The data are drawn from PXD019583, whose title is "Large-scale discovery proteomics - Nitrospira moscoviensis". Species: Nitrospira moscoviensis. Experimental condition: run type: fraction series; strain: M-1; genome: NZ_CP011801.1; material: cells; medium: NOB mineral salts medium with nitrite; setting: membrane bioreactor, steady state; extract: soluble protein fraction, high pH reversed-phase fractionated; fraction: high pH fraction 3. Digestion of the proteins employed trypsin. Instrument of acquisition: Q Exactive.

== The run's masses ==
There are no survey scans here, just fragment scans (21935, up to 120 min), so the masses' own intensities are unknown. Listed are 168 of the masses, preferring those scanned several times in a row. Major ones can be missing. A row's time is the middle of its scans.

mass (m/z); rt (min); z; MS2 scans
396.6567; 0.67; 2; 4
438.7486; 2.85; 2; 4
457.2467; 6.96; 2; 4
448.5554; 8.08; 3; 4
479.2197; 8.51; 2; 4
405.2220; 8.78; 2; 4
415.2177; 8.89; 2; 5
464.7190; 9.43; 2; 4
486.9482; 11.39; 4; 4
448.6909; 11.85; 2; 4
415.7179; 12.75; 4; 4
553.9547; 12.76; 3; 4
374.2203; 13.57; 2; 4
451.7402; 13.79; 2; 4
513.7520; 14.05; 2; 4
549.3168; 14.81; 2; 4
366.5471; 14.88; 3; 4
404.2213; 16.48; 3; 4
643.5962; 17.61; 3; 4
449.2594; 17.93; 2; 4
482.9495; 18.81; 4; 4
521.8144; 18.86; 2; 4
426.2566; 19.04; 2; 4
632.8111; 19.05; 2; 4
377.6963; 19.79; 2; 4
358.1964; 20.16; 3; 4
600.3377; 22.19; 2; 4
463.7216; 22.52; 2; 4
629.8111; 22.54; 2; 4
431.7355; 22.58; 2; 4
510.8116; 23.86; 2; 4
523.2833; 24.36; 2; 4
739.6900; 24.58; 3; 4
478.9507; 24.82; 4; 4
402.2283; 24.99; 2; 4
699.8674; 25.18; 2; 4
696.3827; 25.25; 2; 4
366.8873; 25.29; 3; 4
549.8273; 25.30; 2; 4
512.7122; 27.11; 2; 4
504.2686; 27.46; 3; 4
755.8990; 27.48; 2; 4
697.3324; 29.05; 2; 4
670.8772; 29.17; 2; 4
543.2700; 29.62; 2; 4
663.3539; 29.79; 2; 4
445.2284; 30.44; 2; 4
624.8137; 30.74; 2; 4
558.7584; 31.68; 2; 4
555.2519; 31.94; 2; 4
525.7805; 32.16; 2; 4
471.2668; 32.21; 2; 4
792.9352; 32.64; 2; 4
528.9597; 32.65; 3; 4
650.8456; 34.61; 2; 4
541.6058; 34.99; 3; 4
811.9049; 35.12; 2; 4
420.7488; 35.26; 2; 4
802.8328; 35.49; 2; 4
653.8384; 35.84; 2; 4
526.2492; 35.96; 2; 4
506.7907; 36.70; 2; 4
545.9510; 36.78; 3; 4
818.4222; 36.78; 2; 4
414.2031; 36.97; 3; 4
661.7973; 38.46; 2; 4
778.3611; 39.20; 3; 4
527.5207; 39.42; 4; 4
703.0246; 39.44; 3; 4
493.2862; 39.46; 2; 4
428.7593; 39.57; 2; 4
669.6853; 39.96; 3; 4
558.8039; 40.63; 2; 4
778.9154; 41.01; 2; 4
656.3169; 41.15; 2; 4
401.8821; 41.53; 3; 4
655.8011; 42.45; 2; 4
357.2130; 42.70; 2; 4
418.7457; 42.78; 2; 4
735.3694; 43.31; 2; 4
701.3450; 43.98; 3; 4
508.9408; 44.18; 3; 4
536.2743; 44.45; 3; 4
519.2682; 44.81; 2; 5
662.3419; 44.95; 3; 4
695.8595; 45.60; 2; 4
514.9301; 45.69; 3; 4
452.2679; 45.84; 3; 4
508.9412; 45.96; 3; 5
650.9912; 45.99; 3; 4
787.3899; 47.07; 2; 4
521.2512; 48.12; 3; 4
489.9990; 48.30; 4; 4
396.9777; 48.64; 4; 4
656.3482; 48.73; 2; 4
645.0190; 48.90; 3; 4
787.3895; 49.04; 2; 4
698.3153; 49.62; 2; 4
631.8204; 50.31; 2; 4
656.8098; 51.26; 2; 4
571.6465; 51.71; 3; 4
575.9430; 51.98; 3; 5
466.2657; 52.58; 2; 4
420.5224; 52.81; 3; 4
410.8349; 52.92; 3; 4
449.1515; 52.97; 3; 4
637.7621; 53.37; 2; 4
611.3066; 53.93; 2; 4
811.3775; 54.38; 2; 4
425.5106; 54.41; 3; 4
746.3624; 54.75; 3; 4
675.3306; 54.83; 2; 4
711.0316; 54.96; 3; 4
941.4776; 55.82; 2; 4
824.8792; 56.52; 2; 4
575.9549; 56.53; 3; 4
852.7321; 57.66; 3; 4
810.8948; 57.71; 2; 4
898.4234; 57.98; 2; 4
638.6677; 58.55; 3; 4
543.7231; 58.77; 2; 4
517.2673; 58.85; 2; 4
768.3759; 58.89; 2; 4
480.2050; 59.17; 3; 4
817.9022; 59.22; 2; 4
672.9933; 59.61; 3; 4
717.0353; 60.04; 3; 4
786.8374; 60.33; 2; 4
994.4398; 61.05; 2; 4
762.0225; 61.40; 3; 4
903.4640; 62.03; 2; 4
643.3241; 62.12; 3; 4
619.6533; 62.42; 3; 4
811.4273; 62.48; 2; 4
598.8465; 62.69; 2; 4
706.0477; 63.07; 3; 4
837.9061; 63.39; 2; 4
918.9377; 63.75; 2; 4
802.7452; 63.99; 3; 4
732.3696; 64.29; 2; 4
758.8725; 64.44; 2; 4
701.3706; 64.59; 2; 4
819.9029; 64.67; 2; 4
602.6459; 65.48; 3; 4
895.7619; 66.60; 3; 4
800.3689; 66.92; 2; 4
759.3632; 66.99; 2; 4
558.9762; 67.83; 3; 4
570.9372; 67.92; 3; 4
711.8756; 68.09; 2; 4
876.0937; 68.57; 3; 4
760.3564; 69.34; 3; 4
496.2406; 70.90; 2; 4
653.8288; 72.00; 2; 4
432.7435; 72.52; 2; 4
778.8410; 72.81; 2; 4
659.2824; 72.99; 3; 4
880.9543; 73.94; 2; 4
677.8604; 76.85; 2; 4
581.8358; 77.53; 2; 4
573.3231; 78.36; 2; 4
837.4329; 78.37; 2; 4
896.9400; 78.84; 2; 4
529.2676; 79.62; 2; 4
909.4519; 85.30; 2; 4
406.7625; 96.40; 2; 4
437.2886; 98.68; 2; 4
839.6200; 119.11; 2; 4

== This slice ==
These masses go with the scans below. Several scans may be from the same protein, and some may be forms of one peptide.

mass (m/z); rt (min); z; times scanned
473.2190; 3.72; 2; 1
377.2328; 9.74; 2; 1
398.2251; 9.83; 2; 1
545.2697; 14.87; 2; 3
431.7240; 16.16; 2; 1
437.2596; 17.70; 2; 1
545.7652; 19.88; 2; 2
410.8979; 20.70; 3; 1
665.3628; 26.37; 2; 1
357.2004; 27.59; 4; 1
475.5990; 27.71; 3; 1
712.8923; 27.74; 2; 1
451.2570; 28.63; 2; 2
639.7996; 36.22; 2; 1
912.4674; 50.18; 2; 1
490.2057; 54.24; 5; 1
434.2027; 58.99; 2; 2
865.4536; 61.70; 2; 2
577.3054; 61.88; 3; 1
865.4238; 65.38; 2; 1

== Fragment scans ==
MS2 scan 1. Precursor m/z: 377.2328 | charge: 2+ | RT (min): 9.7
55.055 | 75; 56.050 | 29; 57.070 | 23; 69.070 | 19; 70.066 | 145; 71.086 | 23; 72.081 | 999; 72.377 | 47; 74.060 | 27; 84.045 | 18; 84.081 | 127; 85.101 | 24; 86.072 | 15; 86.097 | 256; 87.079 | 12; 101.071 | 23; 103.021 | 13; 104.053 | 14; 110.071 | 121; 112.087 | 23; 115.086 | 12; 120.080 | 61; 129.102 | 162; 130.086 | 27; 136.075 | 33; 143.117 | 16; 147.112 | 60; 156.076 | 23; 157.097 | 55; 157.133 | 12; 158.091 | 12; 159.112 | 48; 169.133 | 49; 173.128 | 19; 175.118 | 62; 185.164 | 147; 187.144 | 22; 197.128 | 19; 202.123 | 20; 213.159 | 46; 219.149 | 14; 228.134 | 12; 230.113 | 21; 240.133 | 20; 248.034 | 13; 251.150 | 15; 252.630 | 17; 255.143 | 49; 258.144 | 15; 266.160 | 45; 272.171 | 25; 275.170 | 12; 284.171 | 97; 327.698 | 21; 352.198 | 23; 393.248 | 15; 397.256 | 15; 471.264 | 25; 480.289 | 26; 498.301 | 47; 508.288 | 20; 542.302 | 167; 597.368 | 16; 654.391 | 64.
Peptide: VGVTLHK (prob. 99%)
Peak annotations:
- 147.112: y1
- 284.171: y2
- 397.256: y3
- 498.301: y4
- 597.368: y5
- 654.391: y6
- 327.698: y6 2+
- 157.097: b2
- 130.086: y1-NH3
- 266.160: y2-H2O
- 480.289: y4-H2O
- 129.102: a2
- 240.133: internal GVT-H2O
- 251.150: internal LH
- 258.144: internal GVT
- 352.198: internal TLH
- 72.081: imm. V
- 74.060: imm. T
- 84.081: imm. K-NH3
- 86.097: imm. L/I
- 110.071: imm. H

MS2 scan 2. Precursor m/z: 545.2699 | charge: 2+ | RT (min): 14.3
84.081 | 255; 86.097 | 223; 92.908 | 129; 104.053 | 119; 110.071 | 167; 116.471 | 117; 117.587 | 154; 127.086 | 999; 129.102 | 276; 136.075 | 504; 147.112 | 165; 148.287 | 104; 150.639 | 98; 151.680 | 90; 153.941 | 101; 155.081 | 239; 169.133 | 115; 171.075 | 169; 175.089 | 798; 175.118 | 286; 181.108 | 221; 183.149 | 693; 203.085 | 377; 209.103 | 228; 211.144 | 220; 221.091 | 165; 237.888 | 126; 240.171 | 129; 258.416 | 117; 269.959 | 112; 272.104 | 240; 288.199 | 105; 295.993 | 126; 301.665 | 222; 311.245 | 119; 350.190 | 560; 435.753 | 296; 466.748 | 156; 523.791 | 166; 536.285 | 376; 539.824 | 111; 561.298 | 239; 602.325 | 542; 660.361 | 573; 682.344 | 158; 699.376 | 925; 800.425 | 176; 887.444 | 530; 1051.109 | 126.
Peptide: AMSTPPQTTR (prob. 99%)
Peak annotations:
- 175.118: y1
- 602.325: y5
- 301.665: y5 2+
- 699.376: y6
- 350.190: y6 2+
- 800.425: y7
- 887.444: y8
- 203.085: b2
- 682.344: y6-NH3
- 272.104: b3-H2O
- 175.089: a2
- 104.053: imm. M

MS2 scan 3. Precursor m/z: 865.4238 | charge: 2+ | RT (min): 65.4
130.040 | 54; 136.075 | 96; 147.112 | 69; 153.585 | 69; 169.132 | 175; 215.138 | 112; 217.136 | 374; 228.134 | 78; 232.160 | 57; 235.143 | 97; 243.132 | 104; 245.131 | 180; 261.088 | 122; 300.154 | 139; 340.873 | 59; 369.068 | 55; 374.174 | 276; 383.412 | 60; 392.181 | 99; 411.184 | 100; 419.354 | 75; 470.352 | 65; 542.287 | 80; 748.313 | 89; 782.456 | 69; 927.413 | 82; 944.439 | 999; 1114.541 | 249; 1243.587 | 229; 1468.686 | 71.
Peptide: IMELEGLPVQENSRD (prob. 90%)
Peak annotations:
- 748.313: y6
- 944.439: y8
- 1114.541: y10
- 1243.587: y11
- 245.131: b2
- 374.174: b3
- 927.413: y8-NH3
- 1468.686: y13-NH3
- 217.136: a2
- 215.138: internal EL-CO
- 228.134: internal VQ
- 243.132: internal EL
- 261.088: internal ME
- 300.154: internal LEG

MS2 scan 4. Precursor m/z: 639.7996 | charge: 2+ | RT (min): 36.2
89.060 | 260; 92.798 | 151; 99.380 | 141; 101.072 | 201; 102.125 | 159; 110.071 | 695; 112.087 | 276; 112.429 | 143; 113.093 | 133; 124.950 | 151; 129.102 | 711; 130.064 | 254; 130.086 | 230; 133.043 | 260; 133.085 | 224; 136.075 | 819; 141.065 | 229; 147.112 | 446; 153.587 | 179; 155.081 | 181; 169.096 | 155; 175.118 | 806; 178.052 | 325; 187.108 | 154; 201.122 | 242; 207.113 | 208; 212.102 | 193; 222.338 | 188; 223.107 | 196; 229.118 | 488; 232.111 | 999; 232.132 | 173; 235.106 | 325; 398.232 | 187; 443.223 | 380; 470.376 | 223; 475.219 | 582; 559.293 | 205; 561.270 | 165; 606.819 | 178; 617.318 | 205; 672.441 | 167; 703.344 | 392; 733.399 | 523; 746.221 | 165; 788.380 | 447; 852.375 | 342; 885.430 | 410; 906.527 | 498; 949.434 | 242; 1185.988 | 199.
Peptide: no reliable match

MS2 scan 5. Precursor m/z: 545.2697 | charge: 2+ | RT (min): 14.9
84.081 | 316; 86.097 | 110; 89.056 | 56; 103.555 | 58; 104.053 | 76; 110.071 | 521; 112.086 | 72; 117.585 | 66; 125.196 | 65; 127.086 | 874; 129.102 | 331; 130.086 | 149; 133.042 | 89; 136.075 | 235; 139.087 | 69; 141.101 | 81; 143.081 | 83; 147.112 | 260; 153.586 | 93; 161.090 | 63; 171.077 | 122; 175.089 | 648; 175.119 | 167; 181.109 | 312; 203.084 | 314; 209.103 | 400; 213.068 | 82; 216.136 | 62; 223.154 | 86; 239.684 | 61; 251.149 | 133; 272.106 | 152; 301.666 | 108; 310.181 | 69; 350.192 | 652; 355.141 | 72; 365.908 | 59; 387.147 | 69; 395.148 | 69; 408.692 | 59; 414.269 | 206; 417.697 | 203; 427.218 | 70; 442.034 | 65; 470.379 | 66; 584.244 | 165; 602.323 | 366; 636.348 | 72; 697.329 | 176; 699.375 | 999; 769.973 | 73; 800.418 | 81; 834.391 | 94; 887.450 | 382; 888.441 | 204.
The same precursor as scan 2. Shared peaks include that scan's b2, y1, y5, y5 2+, y6, y6 2+, y7 and y8.
Peptide: AMSTPPQTTR (prob. 99%)
Peak annotations:
- 175.119: y1
- 602.323: y5
- 301.666: y5 2+
- 699.375: y6
- 350.192: y6 2+
- 800.418: y7
- 887.450: y8
- 203.084: b2
- 272.106: b3-H2O
- 175.089: a2
- 104.053: imm. M
- 112.086: imm. R-NH3

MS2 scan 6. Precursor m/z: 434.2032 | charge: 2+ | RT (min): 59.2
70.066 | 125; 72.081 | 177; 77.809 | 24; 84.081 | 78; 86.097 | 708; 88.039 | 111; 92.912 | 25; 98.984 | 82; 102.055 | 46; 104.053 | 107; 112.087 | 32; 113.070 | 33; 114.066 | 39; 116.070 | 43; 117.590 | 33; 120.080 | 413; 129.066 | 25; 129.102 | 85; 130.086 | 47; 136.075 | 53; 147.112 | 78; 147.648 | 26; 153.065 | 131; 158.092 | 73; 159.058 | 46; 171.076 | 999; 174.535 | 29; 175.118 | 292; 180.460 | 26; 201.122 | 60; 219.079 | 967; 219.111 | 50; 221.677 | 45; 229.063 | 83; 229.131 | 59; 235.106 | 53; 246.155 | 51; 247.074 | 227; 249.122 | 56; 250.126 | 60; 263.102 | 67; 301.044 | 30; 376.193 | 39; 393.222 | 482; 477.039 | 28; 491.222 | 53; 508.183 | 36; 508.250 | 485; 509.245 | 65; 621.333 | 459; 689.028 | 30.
Peptide: DMLDFAR (prob. 99%)
Peak annotations:
- 175.118: y1
- 246.155: y2
- 393.222: y3
- 508.250: y4
- 621.333: y5
- 247.074: b2
- 158.092: y1-NH3
- 229.131: y2-NH3
- 376.193: y3-NH3
- 491.222: y4-NH3
- 229.063: b2-H2O
- 88.039: a1
- 219.079: a2
- 219.111: internal FA
- 235.106: internal DF-CO
- 263.102: internal DF
- 86.097: imm. L/I
- 104.053: imm. M
- 112.087: imm. R-NH3
- 120.080: imm. F

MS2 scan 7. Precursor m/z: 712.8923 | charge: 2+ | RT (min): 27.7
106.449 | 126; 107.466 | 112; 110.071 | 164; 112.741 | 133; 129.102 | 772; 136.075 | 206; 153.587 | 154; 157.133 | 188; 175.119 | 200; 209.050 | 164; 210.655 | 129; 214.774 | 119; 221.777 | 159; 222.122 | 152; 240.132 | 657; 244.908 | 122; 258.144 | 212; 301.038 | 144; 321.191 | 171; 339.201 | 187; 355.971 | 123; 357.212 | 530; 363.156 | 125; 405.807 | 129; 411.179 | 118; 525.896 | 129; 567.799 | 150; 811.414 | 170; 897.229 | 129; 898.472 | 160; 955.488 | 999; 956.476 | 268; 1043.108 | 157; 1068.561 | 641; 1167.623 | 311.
Peptide: EKVIGSSLEAHVR (prob. 90%)
Peak annotations:
- 175.119: y1
- 898.472: y8
- 955.488: y9
- 1068.561: y10
- 258.144: b2
- 357.212: b3
- 240.132: b2-H2O
- 339.201: b3-H2O
- 567.799: b11-NH3 2+
- 110.071: imm. H

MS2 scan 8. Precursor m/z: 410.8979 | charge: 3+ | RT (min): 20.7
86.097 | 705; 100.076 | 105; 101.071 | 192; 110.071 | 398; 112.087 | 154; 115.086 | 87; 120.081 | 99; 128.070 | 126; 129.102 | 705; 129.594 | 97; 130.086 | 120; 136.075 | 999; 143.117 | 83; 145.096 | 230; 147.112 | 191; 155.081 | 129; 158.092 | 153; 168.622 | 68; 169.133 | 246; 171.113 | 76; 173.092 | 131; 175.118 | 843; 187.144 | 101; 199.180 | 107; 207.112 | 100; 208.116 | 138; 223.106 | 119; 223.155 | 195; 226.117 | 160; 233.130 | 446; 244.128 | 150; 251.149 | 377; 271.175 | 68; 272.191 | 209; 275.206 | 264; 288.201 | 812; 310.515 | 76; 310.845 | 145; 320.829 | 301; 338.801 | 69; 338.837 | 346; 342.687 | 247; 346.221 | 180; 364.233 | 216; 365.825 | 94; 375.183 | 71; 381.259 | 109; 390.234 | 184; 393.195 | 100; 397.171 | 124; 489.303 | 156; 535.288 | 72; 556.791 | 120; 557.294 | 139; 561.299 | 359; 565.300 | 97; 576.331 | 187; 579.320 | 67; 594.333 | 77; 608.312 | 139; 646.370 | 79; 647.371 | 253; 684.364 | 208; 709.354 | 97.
Peptide: HLIQSYVDKK (prob. 99%)
Peak annotations:
- 147.112: y1
- 275.206: y2
- 390.234: y3
- 489.303: y4
- 251.149: b2
- 364.233: b3
- 579.320: b5
- 129.102: y1-H2O
- 130.086: y1-NH3
- 129.594: y2-NH3 2+
- 346.221: b3-H2O
- 223.155: a2
- 86.097: imm. L/I
- 101.071: imm. Q
- 110.071: imm. H
- 136.075: imm. Y

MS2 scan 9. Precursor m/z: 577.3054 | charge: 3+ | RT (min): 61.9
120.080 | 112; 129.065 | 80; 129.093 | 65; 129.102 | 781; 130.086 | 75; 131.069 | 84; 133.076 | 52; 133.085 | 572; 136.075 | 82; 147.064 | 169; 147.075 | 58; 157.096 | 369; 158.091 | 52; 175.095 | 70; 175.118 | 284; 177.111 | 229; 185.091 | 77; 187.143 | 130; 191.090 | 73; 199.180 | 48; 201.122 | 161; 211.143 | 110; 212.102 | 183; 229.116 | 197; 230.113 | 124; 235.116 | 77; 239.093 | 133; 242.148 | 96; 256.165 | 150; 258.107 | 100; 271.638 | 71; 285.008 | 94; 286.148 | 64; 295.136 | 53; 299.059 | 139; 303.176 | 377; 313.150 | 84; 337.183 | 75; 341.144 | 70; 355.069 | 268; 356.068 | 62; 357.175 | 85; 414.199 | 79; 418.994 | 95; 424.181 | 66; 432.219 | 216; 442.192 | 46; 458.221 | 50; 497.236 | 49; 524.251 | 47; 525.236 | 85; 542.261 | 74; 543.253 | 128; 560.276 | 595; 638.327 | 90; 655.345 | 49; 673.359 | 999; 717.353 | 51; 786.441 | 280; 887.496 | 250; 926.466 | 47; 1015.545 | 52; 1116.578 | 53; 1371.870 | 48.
Peptide: GVVEQTTQTIIQEQR (prob. 99%)
Peak annotations:
- 175.118: y1
- 303.176: y2
- 432.219: y3
- 560.276: y4
- 673.359: y5
- 337.183: y5 2+
- 786.441: y6
- 887.496: y7
- 1015.545: y8
- 157.096: b2
- 256.165: b3
- 158.091: y1-NH3
- 286.148: y2-NH3
- 542.261: y4-H2O
- 543.253: y4-NH3
- 271.638: y4-H2O 2+
- 655.345: y5-H2O
- 129.102: a2
- 201.122: internal VE-CO
- 212.102: internal QT-H2O
- 229.116: internal VE
- 230.113: internal QT
- 242.148: internal IQ
- 258.107: internal EQ
- 357.175: internal VEQ
- 458.221: internal VEQT

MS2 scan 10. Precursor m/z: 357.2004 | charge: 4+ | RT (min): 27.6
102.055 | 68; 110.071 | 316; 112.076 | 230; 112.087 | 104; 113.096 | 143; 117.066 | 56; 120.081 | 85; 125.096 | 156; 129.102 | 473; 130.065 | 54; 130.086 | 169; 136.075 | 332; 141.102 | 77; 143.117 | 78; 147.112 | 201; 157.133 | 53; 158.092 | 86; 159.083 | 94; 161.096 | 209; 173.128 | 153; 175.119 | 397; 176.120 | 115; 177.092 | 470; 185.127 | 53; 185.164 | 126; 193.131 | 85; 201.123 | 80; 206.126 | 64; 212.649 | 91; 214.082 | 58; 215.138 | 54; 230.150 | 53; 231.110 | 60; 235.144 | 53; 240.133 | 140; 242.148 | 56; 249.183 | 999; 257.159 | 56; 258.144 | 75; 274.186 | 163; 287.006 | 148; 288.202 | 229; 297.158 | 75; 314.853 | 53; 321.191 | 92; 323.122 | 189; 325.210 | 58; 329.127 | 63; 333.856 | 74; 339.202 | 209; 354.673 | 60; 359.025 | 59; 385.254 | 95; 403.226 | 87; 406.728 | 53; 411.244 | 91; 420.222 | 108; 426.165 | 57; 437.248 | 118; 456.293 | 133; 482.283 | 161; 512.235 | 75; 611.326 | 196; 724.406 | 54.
Peptide: EKVIGSSLEAHVR with an M+1 precursor (prob. 99%)
Peak annotations:
- 175.119: y1
- 274.186: y2
- 411.244: y3
- 206.126: y3 2+
- 482.283: y4
- 611.326: y5
- 724.406: y6
- 258.144: b2
- 158.092: y1-NH3
- 257.159: y2-NH3
- 297.158: y5-H2O 2+
- 240.133: b2-H2O
- 339.202: b3-H2O
- 102.055: a1
- 230.150: a2
- 110.071: imm. H
- 112.087: imm. R-NH3
- 176.120: y1 isotope

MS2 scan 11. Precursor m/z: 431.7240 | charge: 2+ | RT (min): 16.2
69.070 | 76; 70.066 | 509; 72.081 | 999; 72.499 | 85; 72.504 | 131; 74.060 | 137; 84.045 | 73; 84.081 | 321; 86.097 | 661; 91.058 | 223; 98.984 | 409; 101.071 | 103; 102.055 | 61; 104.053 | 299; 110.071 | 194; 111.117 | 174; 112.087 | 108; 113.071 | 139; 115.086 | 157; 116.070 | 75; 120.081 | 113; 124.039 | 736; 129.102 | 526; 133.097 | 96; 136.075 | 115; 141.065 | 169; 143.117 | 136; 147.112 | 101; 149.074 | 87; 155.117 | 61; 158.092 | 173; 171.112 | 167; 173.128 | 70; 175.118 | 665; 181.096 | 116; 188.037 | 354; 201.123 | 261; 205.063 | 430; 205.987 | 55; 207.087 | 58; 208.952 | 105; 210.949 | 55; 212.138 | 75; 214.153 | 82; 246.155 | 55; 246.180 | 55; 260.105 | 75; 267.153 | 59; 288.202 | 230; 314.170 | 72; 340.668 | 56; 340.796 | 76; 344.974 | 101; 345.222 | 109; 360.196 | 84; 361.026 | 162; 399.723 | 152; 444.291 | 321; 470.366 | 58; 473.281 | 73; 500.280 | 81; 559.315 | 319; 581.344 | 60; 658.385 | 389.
Peptide: GM(ox)VDVVAR (prob. 99%)
Peak annotations:
- 175.118: y1
- 246.155: y2
- 345.222: y3
- 444.291: y4
- 559.315: y5
- 658.385: y6
- 205.063: b2
- 158.092: y1-NH3
- 141.065: b2-CH4SO
- 399.723: precursor-CH4SO 2+
- 314.170: internal VDV
- 72.081: imm. V
- 104.053: imm. M
- 112.087: imm. R-NH3

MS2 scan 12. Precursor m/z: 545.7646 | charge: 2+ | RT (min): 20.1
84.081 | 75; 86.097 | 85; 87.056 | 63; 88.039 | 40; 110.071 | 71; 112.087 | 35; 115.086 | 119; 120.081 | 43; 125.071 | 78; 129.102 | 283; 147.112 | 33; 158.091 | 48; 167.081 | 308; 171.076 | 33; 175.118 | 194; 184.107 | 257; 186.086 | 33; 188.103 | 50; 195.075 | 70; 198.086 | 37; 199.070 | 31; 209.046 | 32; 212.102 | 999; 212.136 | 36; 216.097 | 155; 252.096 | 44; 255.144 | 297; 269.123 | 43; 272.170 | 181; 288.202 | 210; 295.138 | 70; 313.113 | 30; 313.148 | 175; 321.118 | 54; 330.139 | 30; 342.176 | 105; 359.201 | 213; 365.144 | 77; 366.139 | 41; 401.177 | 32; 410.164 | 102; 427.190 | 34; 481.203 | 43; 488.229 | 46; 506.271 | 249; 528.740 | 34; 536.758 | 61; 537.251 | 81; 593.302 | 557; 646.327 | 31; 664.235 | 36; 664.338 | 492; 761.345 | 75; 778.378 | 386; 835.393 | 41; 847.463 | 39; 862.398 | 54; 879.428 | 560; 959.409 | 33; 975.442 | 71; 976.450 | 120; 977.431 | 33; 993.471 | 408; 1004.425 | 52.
Peptide: PNTNASFSPR (prob. 99%)
Peak annotations:
- 175.118: y1
- 272.170: y2
- 359.201: y3
- 506.271: y4
- 593.302: y5
- 664.338: y6
- 778.378: y7
- 879.428: y8
- 993.471: y9
- 212.102: b2
- 313.148: b3
- 427.190: b4
- 158.091: y1-NH3
- 255.144: y2-NH3
- 342.176: y3-NH3
- 646.327: y6-H2O
- 862.398: y8-NH3
- 976.450: y9-NH3
- 488.229: y9-H2O 2+
- 195.075: b2-NH3
- 295.138: b3-H2O
- 410.164: b4-NH3
- 481.203: b5-NH3
- 184.107: a2
- 536.758: precursor-H2O 2+
- 537.251: precursor-NH3 2+
- 186.086: internal NA
- 188.103: internal NT-CO
- 198.086: internal NT-H2O
- 216.097: internal NT
- 330.139: internal NTN
- 401.177: internal NTNA
- 87.056: imm. N
- 112.087: imm. R-NH3
- 120.081: imm. F

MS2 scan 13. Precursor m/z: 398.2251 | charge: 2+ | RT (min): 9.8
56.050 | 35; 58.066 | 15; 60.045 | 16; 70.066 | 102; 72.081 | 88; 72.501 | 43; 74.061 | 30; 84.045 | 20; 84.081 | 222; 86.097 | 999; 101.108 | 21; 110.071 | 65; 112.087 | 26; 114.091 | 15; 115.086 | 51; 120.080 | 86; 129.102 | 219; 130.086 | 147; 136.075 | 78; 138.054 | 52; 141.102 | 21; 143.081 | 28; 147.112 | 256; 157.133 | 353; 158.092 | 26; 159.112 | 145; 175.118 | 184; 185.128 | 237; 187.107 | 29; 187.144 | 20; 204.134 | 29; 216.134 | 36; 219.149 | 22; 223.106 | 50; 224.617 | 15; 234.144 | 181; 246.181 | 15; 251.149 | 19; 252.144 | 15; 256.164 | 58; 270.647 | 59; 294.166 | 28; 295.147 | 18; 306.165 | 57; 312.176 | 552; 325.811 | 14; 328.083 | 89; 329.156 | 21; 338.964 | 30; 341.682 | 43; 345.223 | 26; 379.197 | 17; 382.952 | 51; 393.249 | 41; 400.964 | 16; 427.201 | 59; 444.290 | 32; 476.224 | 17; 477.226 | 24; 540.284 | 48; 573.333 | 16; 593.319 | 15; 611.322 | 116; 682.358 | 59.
Peptide: LAALDHR (prob. 99%)
Peak annotations:
- 175.118: y1
- 312.176: y2
- 427.201: y3
- 540.284: y4
- 270.647: y4 2+
- 611.322: y5
- 306.165: y5 2+
- 682.358: y6
- 341.682: y6 2+
- 185.128: b2
- 256.164: b3
- 158.092: y1-NH3
- 294.166: y2-H2O
- 295.147: y2-NH3
- 157.133: a2
- 115.086: internal AA-CO
- 143.081: internal AA
- 86.097: imm. L/I
- 110.071: imm. H
- 112.087: imm. R-NH3

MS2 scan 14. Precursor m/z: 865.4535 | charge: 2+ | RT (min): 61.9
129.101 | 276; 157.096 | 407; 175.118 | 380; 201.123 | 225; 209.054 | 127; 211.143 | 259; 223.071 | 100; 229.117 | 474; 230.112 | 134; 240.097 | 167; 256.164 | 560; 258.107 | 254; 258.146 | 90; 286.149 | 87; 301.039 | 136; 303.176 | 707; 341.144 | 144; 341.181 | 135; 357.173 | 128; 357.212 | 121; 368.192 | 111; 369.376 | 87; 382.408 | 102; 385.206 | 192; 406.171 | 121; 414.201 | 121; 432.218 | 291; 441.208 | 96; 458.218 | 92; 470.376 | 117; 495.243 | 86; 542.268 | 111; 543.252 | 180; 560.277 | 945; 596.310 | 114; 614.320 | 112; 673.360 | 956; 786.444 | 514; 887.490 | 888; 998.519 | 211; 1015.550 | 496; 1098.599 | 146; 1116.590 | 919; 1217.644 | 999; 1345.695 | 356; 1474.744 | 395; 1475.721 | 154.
The same neutral mass as scan 9, in a different charge state and at about the same time. Shared peaks include that scan's y1, y2, y3, y4, y5, y6, y7 and y8.
Peptide: GVVEQTTQTIIQEQR (prob. 99%)
Peak annotations:
- 175.118: y1
- 303.176: y2
- 432.218: y3
- 560.277: y4
- 673.360: y5
- 786.444: y6
- 887.490: y7
- 1015.550: y8
- 1116.590: y9
- 1217.644: y10
- 1345.695: y11
- 1474.744: y12
- 157.096: b2
- 256.164: b3
- 385.206: b4
- 286.149: y2-NH3
- 542.268: y4-H2O
- 543.252: y4-NH3
- 998.519: y8-NH3
- 129.101: a2
- 357.212: a4
- 201.123: internal VE-CO
- 229.117: internal VE
- 230.112: internal QT
- 240.097: internal EQ-H2O
- 258.107: internal EQ
- 357.173: internal VEQ

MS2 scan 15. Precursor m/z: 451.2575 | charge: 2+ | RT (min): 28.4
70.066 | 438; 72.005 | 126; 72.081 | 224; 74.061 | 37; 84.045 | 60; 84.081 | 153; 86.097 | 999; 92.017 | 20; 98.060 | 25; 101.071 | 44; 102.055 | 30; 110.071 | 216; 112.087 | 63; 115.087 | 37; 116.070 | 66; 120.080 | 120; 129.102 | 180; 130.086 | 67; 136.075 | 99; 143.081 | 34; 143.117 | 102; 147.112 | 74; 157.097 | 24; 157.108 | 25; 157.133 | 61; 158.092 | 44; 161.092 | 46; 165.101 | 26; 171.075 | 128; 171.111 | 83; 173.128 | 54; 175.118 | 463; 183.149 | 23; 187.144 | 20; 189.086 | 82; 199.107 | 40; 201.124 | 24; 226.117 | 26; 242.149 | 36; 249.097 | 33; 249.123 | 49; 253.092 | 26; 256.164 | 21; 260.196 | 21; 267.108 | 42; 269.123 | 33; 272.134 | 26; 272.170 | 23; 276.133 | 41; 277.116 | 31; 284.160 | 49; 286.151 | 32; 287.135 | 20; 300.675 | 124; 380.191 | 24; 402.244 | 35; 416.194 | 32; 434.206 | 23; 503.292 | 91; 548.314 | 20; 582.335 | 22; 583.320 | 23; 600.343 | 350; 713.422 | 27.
Peptide: STLPTINR (prob. 99%)
Peak annotations:
- 175.118: y1
- 402.244: y3
- 503.292: y4
- 600.343: y5
- 300.675: y5 2+
- 713.422: y6
- 189.086: b2
- 157.108: y1-H2O
- 158.092: y1-NH3
- 272.134: y2-NH3
- 582.335: y5-H2O
- 583.320: y5-NH3
- 171.075: b2-H2O
- 284.160: b3-H2O
- 161.092: a2
- 171.111: internal PT-CO
- 199.107: internal PT
- 70.066: imm. P
- 74.061: imm. T
- 86.097: imm. L/I
- 112.087: imm. R-NH3

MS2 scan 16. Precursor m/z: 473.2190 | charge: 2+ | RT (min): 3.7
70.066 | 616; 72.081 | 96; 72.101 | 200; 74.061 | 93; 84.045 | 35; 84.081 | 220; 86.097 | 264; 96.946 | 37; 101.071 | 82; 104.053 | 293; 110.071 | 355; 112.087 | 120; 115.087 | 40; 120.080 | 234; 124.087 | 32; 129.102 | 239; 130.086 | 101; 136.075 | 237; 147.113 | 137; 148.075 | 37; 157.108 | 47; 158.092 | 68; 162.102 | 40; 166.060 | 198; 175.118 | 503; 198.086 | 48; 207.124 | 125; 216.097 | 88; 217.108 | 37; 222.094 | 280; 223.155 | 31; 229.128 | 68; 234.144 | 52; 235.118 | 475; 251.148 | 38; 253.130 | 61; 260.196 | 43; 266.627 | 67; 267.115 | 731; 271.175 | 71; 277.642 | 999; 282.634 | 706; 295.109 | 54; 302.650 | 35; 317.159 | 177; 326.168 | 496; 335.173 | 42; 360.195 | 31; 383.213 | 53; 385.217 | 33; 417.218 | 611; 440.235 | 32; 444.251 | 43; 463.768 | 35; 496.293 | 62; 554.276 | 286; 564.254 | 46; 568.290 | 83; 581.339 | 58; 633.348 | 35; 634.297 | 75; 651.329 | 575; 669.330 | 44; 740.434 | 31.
Peptide: MYPHGGQR (prob. 98%)
Peak annotations:
- 175.118: y1
- 360.195: y3
- 417.218: y4
- 554.276: y5
- 277.642: y5 2+
- 651.329: y6
- 326.168: y6 2+
- 295.109: b2
- 157.108: y1-H2O
- 158.092: y1-NH3
- 634.297: y6-NH3
- 267.115: a2
- 207.124: internal PH-CO
- 235.118: internal PH
- 70.066: imm. P
- 84.045: imm. Q-NH3
- 101.071: imm. Q
- 104.053: imm. M
- 110.071: imm. H
- 112.087: imm. R-NH3
- 136.075: imm. Y

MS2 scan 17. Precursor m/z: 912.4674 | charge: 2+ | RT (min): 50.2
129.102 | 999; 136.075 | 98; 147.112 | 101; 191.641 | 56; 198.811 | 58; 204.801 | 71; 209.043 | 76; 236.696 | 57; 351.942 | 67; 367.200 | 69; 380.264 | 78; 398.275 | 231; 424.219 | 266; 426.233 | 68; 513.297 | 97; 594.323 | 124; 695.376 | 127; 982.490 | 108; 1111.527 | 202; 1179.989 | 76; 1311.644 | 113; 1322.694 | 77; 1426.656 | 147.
Peptide: GLKVDTVEASETGIGGYK (prob. 99%)
Peak annotations:
- 147.112: y1
- 367.200: y3
- 424.219: y4
- 594.323: y6
- 695.376: y7
- 982.490: y10
- 1111.527: y11
- 1311.644: y13
- 1426.656: y14
- 398.275: b4
- 513.297: b5
- 129.102: y1-H2O
- 380.264: b4-H2O
- 136.075: imm. Y

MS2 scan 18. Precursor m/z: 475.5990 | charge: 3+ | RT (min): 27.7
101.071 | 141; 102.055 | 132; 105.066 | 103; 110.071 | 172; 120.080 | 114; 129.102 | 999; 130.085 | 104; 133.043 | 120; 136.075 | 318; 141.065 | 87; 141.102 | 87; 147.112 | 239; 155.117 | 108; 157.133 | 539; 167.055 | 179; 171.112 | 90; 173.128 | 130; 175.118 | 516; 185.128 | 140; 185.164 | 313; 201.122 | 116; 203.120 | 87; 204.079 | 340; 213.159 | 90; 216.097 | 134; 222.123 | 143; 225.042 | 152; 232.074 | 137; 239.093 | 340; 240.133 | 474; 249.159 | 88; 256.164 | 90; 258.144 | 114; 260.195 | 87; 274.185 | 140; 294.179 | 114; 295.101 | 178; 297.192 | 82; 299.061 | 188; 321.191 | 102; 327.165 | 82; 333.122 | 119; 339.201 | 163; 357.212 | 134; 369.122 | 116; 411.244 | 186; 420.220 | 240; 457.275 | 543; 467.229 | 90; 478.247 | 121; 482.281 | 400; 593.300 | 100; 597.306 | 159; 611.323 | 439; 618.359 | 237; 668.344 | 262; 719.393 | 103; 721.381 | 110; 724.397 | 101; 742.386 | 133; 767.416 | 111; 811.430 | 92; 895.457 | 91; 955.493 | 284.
The same neutral mass as scan 7, in a different charge state and at about the same time. Shared peaks include that scan's b2, b3, y1 and y9.
Peptide: EKVIGSSLEAHVR (prob. 99%)
Peak annotations:
- 175.118: y1
- 274.185: y2
- 411.244: y3
- 482.281: y4
- 611.323: y5
- 724.397: y6
- 811.430: y7
- 955.493: y9
- 478.247: y9 2+
- 258.144: b2
- 357.212: b3
- 240.133: b2-H2O
- 339.201: b3-H2O
- 102.055: a1
- 110.071: imm. H

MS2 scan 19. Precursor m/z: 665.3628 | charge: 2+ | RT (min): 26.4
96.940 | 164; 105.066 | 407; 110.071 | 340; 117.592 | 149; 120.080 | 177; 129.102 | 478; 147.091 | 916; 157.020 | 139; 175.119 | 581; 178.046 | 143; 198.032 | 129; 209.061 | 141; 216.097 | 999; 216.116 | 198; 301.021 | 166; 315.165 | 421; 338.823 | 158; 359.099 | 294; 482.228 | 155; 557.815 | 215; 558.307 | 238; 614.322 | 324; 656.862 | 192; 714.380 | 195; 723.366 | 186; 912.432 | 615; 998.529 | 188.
Peptide: SQVQGVLEASRR (prob. 90%)
Peak annotations:
- 175.119: y1
- 557.815: y10 2+
- 216.097: b2
- 315.165: b3
- 714.380: y6-NH3
- 998.529: y9-NH3
- 482.228: b5-H2O
- 656.862: precursor-NH3 2+

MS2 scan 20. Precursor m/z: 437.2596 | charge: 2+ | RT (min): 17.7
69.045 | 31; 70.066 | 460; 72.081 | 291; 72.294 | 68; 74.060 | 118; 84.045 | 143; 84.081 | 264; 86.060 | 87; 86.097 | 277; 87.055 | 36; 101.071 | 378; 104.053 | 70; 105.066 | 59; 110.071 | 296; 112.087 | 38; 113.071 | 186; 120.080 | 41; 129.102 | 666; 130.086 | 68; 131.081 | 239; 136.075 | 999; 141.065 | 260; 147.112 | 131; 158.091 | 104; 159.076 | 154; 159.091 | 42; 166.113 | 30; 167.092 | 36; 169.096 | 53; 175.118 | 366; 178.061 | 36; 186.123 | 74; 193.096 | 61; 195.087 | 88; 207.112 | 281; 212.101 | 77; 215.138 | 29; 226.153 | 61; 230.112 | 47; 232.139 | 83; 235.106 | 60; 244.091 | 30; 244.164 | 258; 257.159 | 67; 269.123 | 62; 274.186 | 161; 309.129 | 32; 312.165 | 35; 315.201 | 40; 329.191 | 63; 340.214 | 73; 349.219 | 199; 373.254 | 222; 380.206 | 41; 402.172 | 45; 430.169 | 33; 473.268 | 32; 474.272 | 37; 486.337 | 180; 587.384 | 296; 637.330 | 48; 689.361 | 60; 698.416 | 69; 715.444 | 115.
Peptide: GTQTLVVR (prob. 99%)
Peak annotations:
- 175.118: y1
- 274.186: y2
- 373.254: y3
- 486.337: y4
- 587.384: y5
- 715.444: y6
- 159.076: b2
- 158.091: y1-NH3
- 257.159: y2-NH3
- 698.416: y6-NH3
- 349.219: y6-H2O 2+
- 141.065: b2-H2O
- 269.123: b3-H2O
- 131.081: a2
- 72.081: imm. V
- 74.060: imm. T
- 84.045: imm. Q-NH3
- 86.097: imm. L/I
- 101.071: imm. Q
- 112.087: imm. R-NH3

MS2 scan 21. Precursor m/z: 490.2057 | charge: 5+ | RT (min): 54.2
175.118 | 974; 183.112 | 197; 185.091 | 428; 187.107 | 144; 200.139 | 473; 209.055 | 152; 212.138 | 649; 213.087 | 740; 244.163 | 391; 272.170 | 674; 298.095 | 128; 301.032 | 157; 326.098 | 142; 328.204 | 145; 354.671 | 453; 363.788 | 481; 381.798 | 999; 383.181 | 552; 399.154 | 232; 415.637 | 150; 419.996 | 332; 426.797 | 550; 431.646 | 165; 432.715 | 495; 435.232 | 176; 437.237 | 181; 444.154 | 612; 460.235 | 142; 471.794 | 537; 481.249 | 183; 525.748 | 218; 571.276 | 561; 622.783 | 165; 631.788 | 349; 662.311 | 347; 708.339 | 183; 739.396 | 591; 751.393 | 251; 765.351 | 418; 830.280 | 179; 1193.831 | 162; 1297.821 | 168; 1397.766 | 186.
Peptide: no confident match

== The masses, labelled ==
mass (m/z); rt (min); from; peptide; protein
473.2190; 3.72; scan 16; MYPHGGQR; Thiol:disulfide interchange protein DsbD N-terminal domain-containing protein (A0A0K2GIV7)
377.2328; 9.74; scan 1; VGVTLHK; prfA
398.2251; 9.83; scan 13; LAALDHR; Uncharacterized protein (A0A0K2GBY4)
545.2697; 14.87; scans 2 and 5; AMSTPPQTTR; pafA
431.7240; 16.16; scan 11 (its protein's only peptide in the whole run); GM(ox)VDVVAR; Cytochrome c-type biogenesis protein H Ig-like domain-containing protein (A0A0K2GBB5) (rests on one peptide)
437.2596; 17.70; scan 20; GTQTLVVR; Thiol:disulfide interchange protein DsbD N-terminal domain-containing protein (A0A0K2GIV7)
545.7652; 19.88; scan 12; PNTNASFSPR; Uncharacterized protein (A0A0K2GBY4)
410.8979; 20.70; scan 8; HLIQSYVDKK; pafA
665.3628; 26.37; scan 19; SQVQGVLEASRR; ileS
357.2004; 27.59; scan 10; EKVIGSSLEAHVR with an M+1 precursor; ileS
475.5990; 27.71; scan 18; EKVIGSSLEAHVR; ileS
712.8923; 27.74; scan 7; EKVIGSSLEAHVR; ileS
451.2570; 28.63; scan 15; STLPTINR; pgk
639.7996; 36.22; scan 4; unknown; -
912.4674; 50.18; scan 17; GLKVDTVEASETGIGGYK; prfA
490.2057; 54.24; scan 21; unknown; -
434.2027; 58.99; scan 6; DMLDFAR; pgk
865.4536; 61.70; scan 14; GVVEQTTQTIIQEQR; Band 7 domain-containing protein (A0A0K2G9F0)
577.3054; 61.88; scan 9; GVVEQTTQTIIQEQR; Band 7 domain-containing protein (A0A0K2G9F0)
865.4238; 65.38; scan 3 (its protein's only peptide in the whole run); IMELEGLPVQENSRD; Putative DNA mismatch repair protein, MutS family (A0A0K2G9H6) (rests on one peptide)

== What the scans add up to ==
- Scans 1 and 17: 2 peptides of Peptide chain release factor 1 (prfA, A0A0K2G8F6). These scans cover residues 147-164 and 325-331 of its 359 residues.
- Scans 2, 5 and 8: 2 peptides of Pup--protein ligase (pafA, A0A0K2GG80). These scans cover residues 331-340 and 387-396 of its 458 residues.
- Scans 6 and 15: 2 peptides of Phosphoglycerate kinase (pgk, A0A0K2G913). These scans cover residues 42-49 and 245-251 of its 399 residues.
- Scans 7, 10, 18 and 19: 2 peptides of Isoleucine--tRNA ligase (ileS, A0A0K2G8W7). These scans cover residues 834-858 of its 937 residues.
- Scans 12 and 13: 2 peptides of Uncharacterized protein (NITMOv2_1962, A0A0K2GBY4). These scans cover residues 2-11 and 24-30 of its 129 residues.
- Scans 16 and 20: 2 peptides of Thiol:disulfide interchange protein DsbD N-terminal domain-containing protein (NITMOv2_4501, A0A0K2GIV7). These scans cover residues 119-126 and 130-137 of its 145 residues.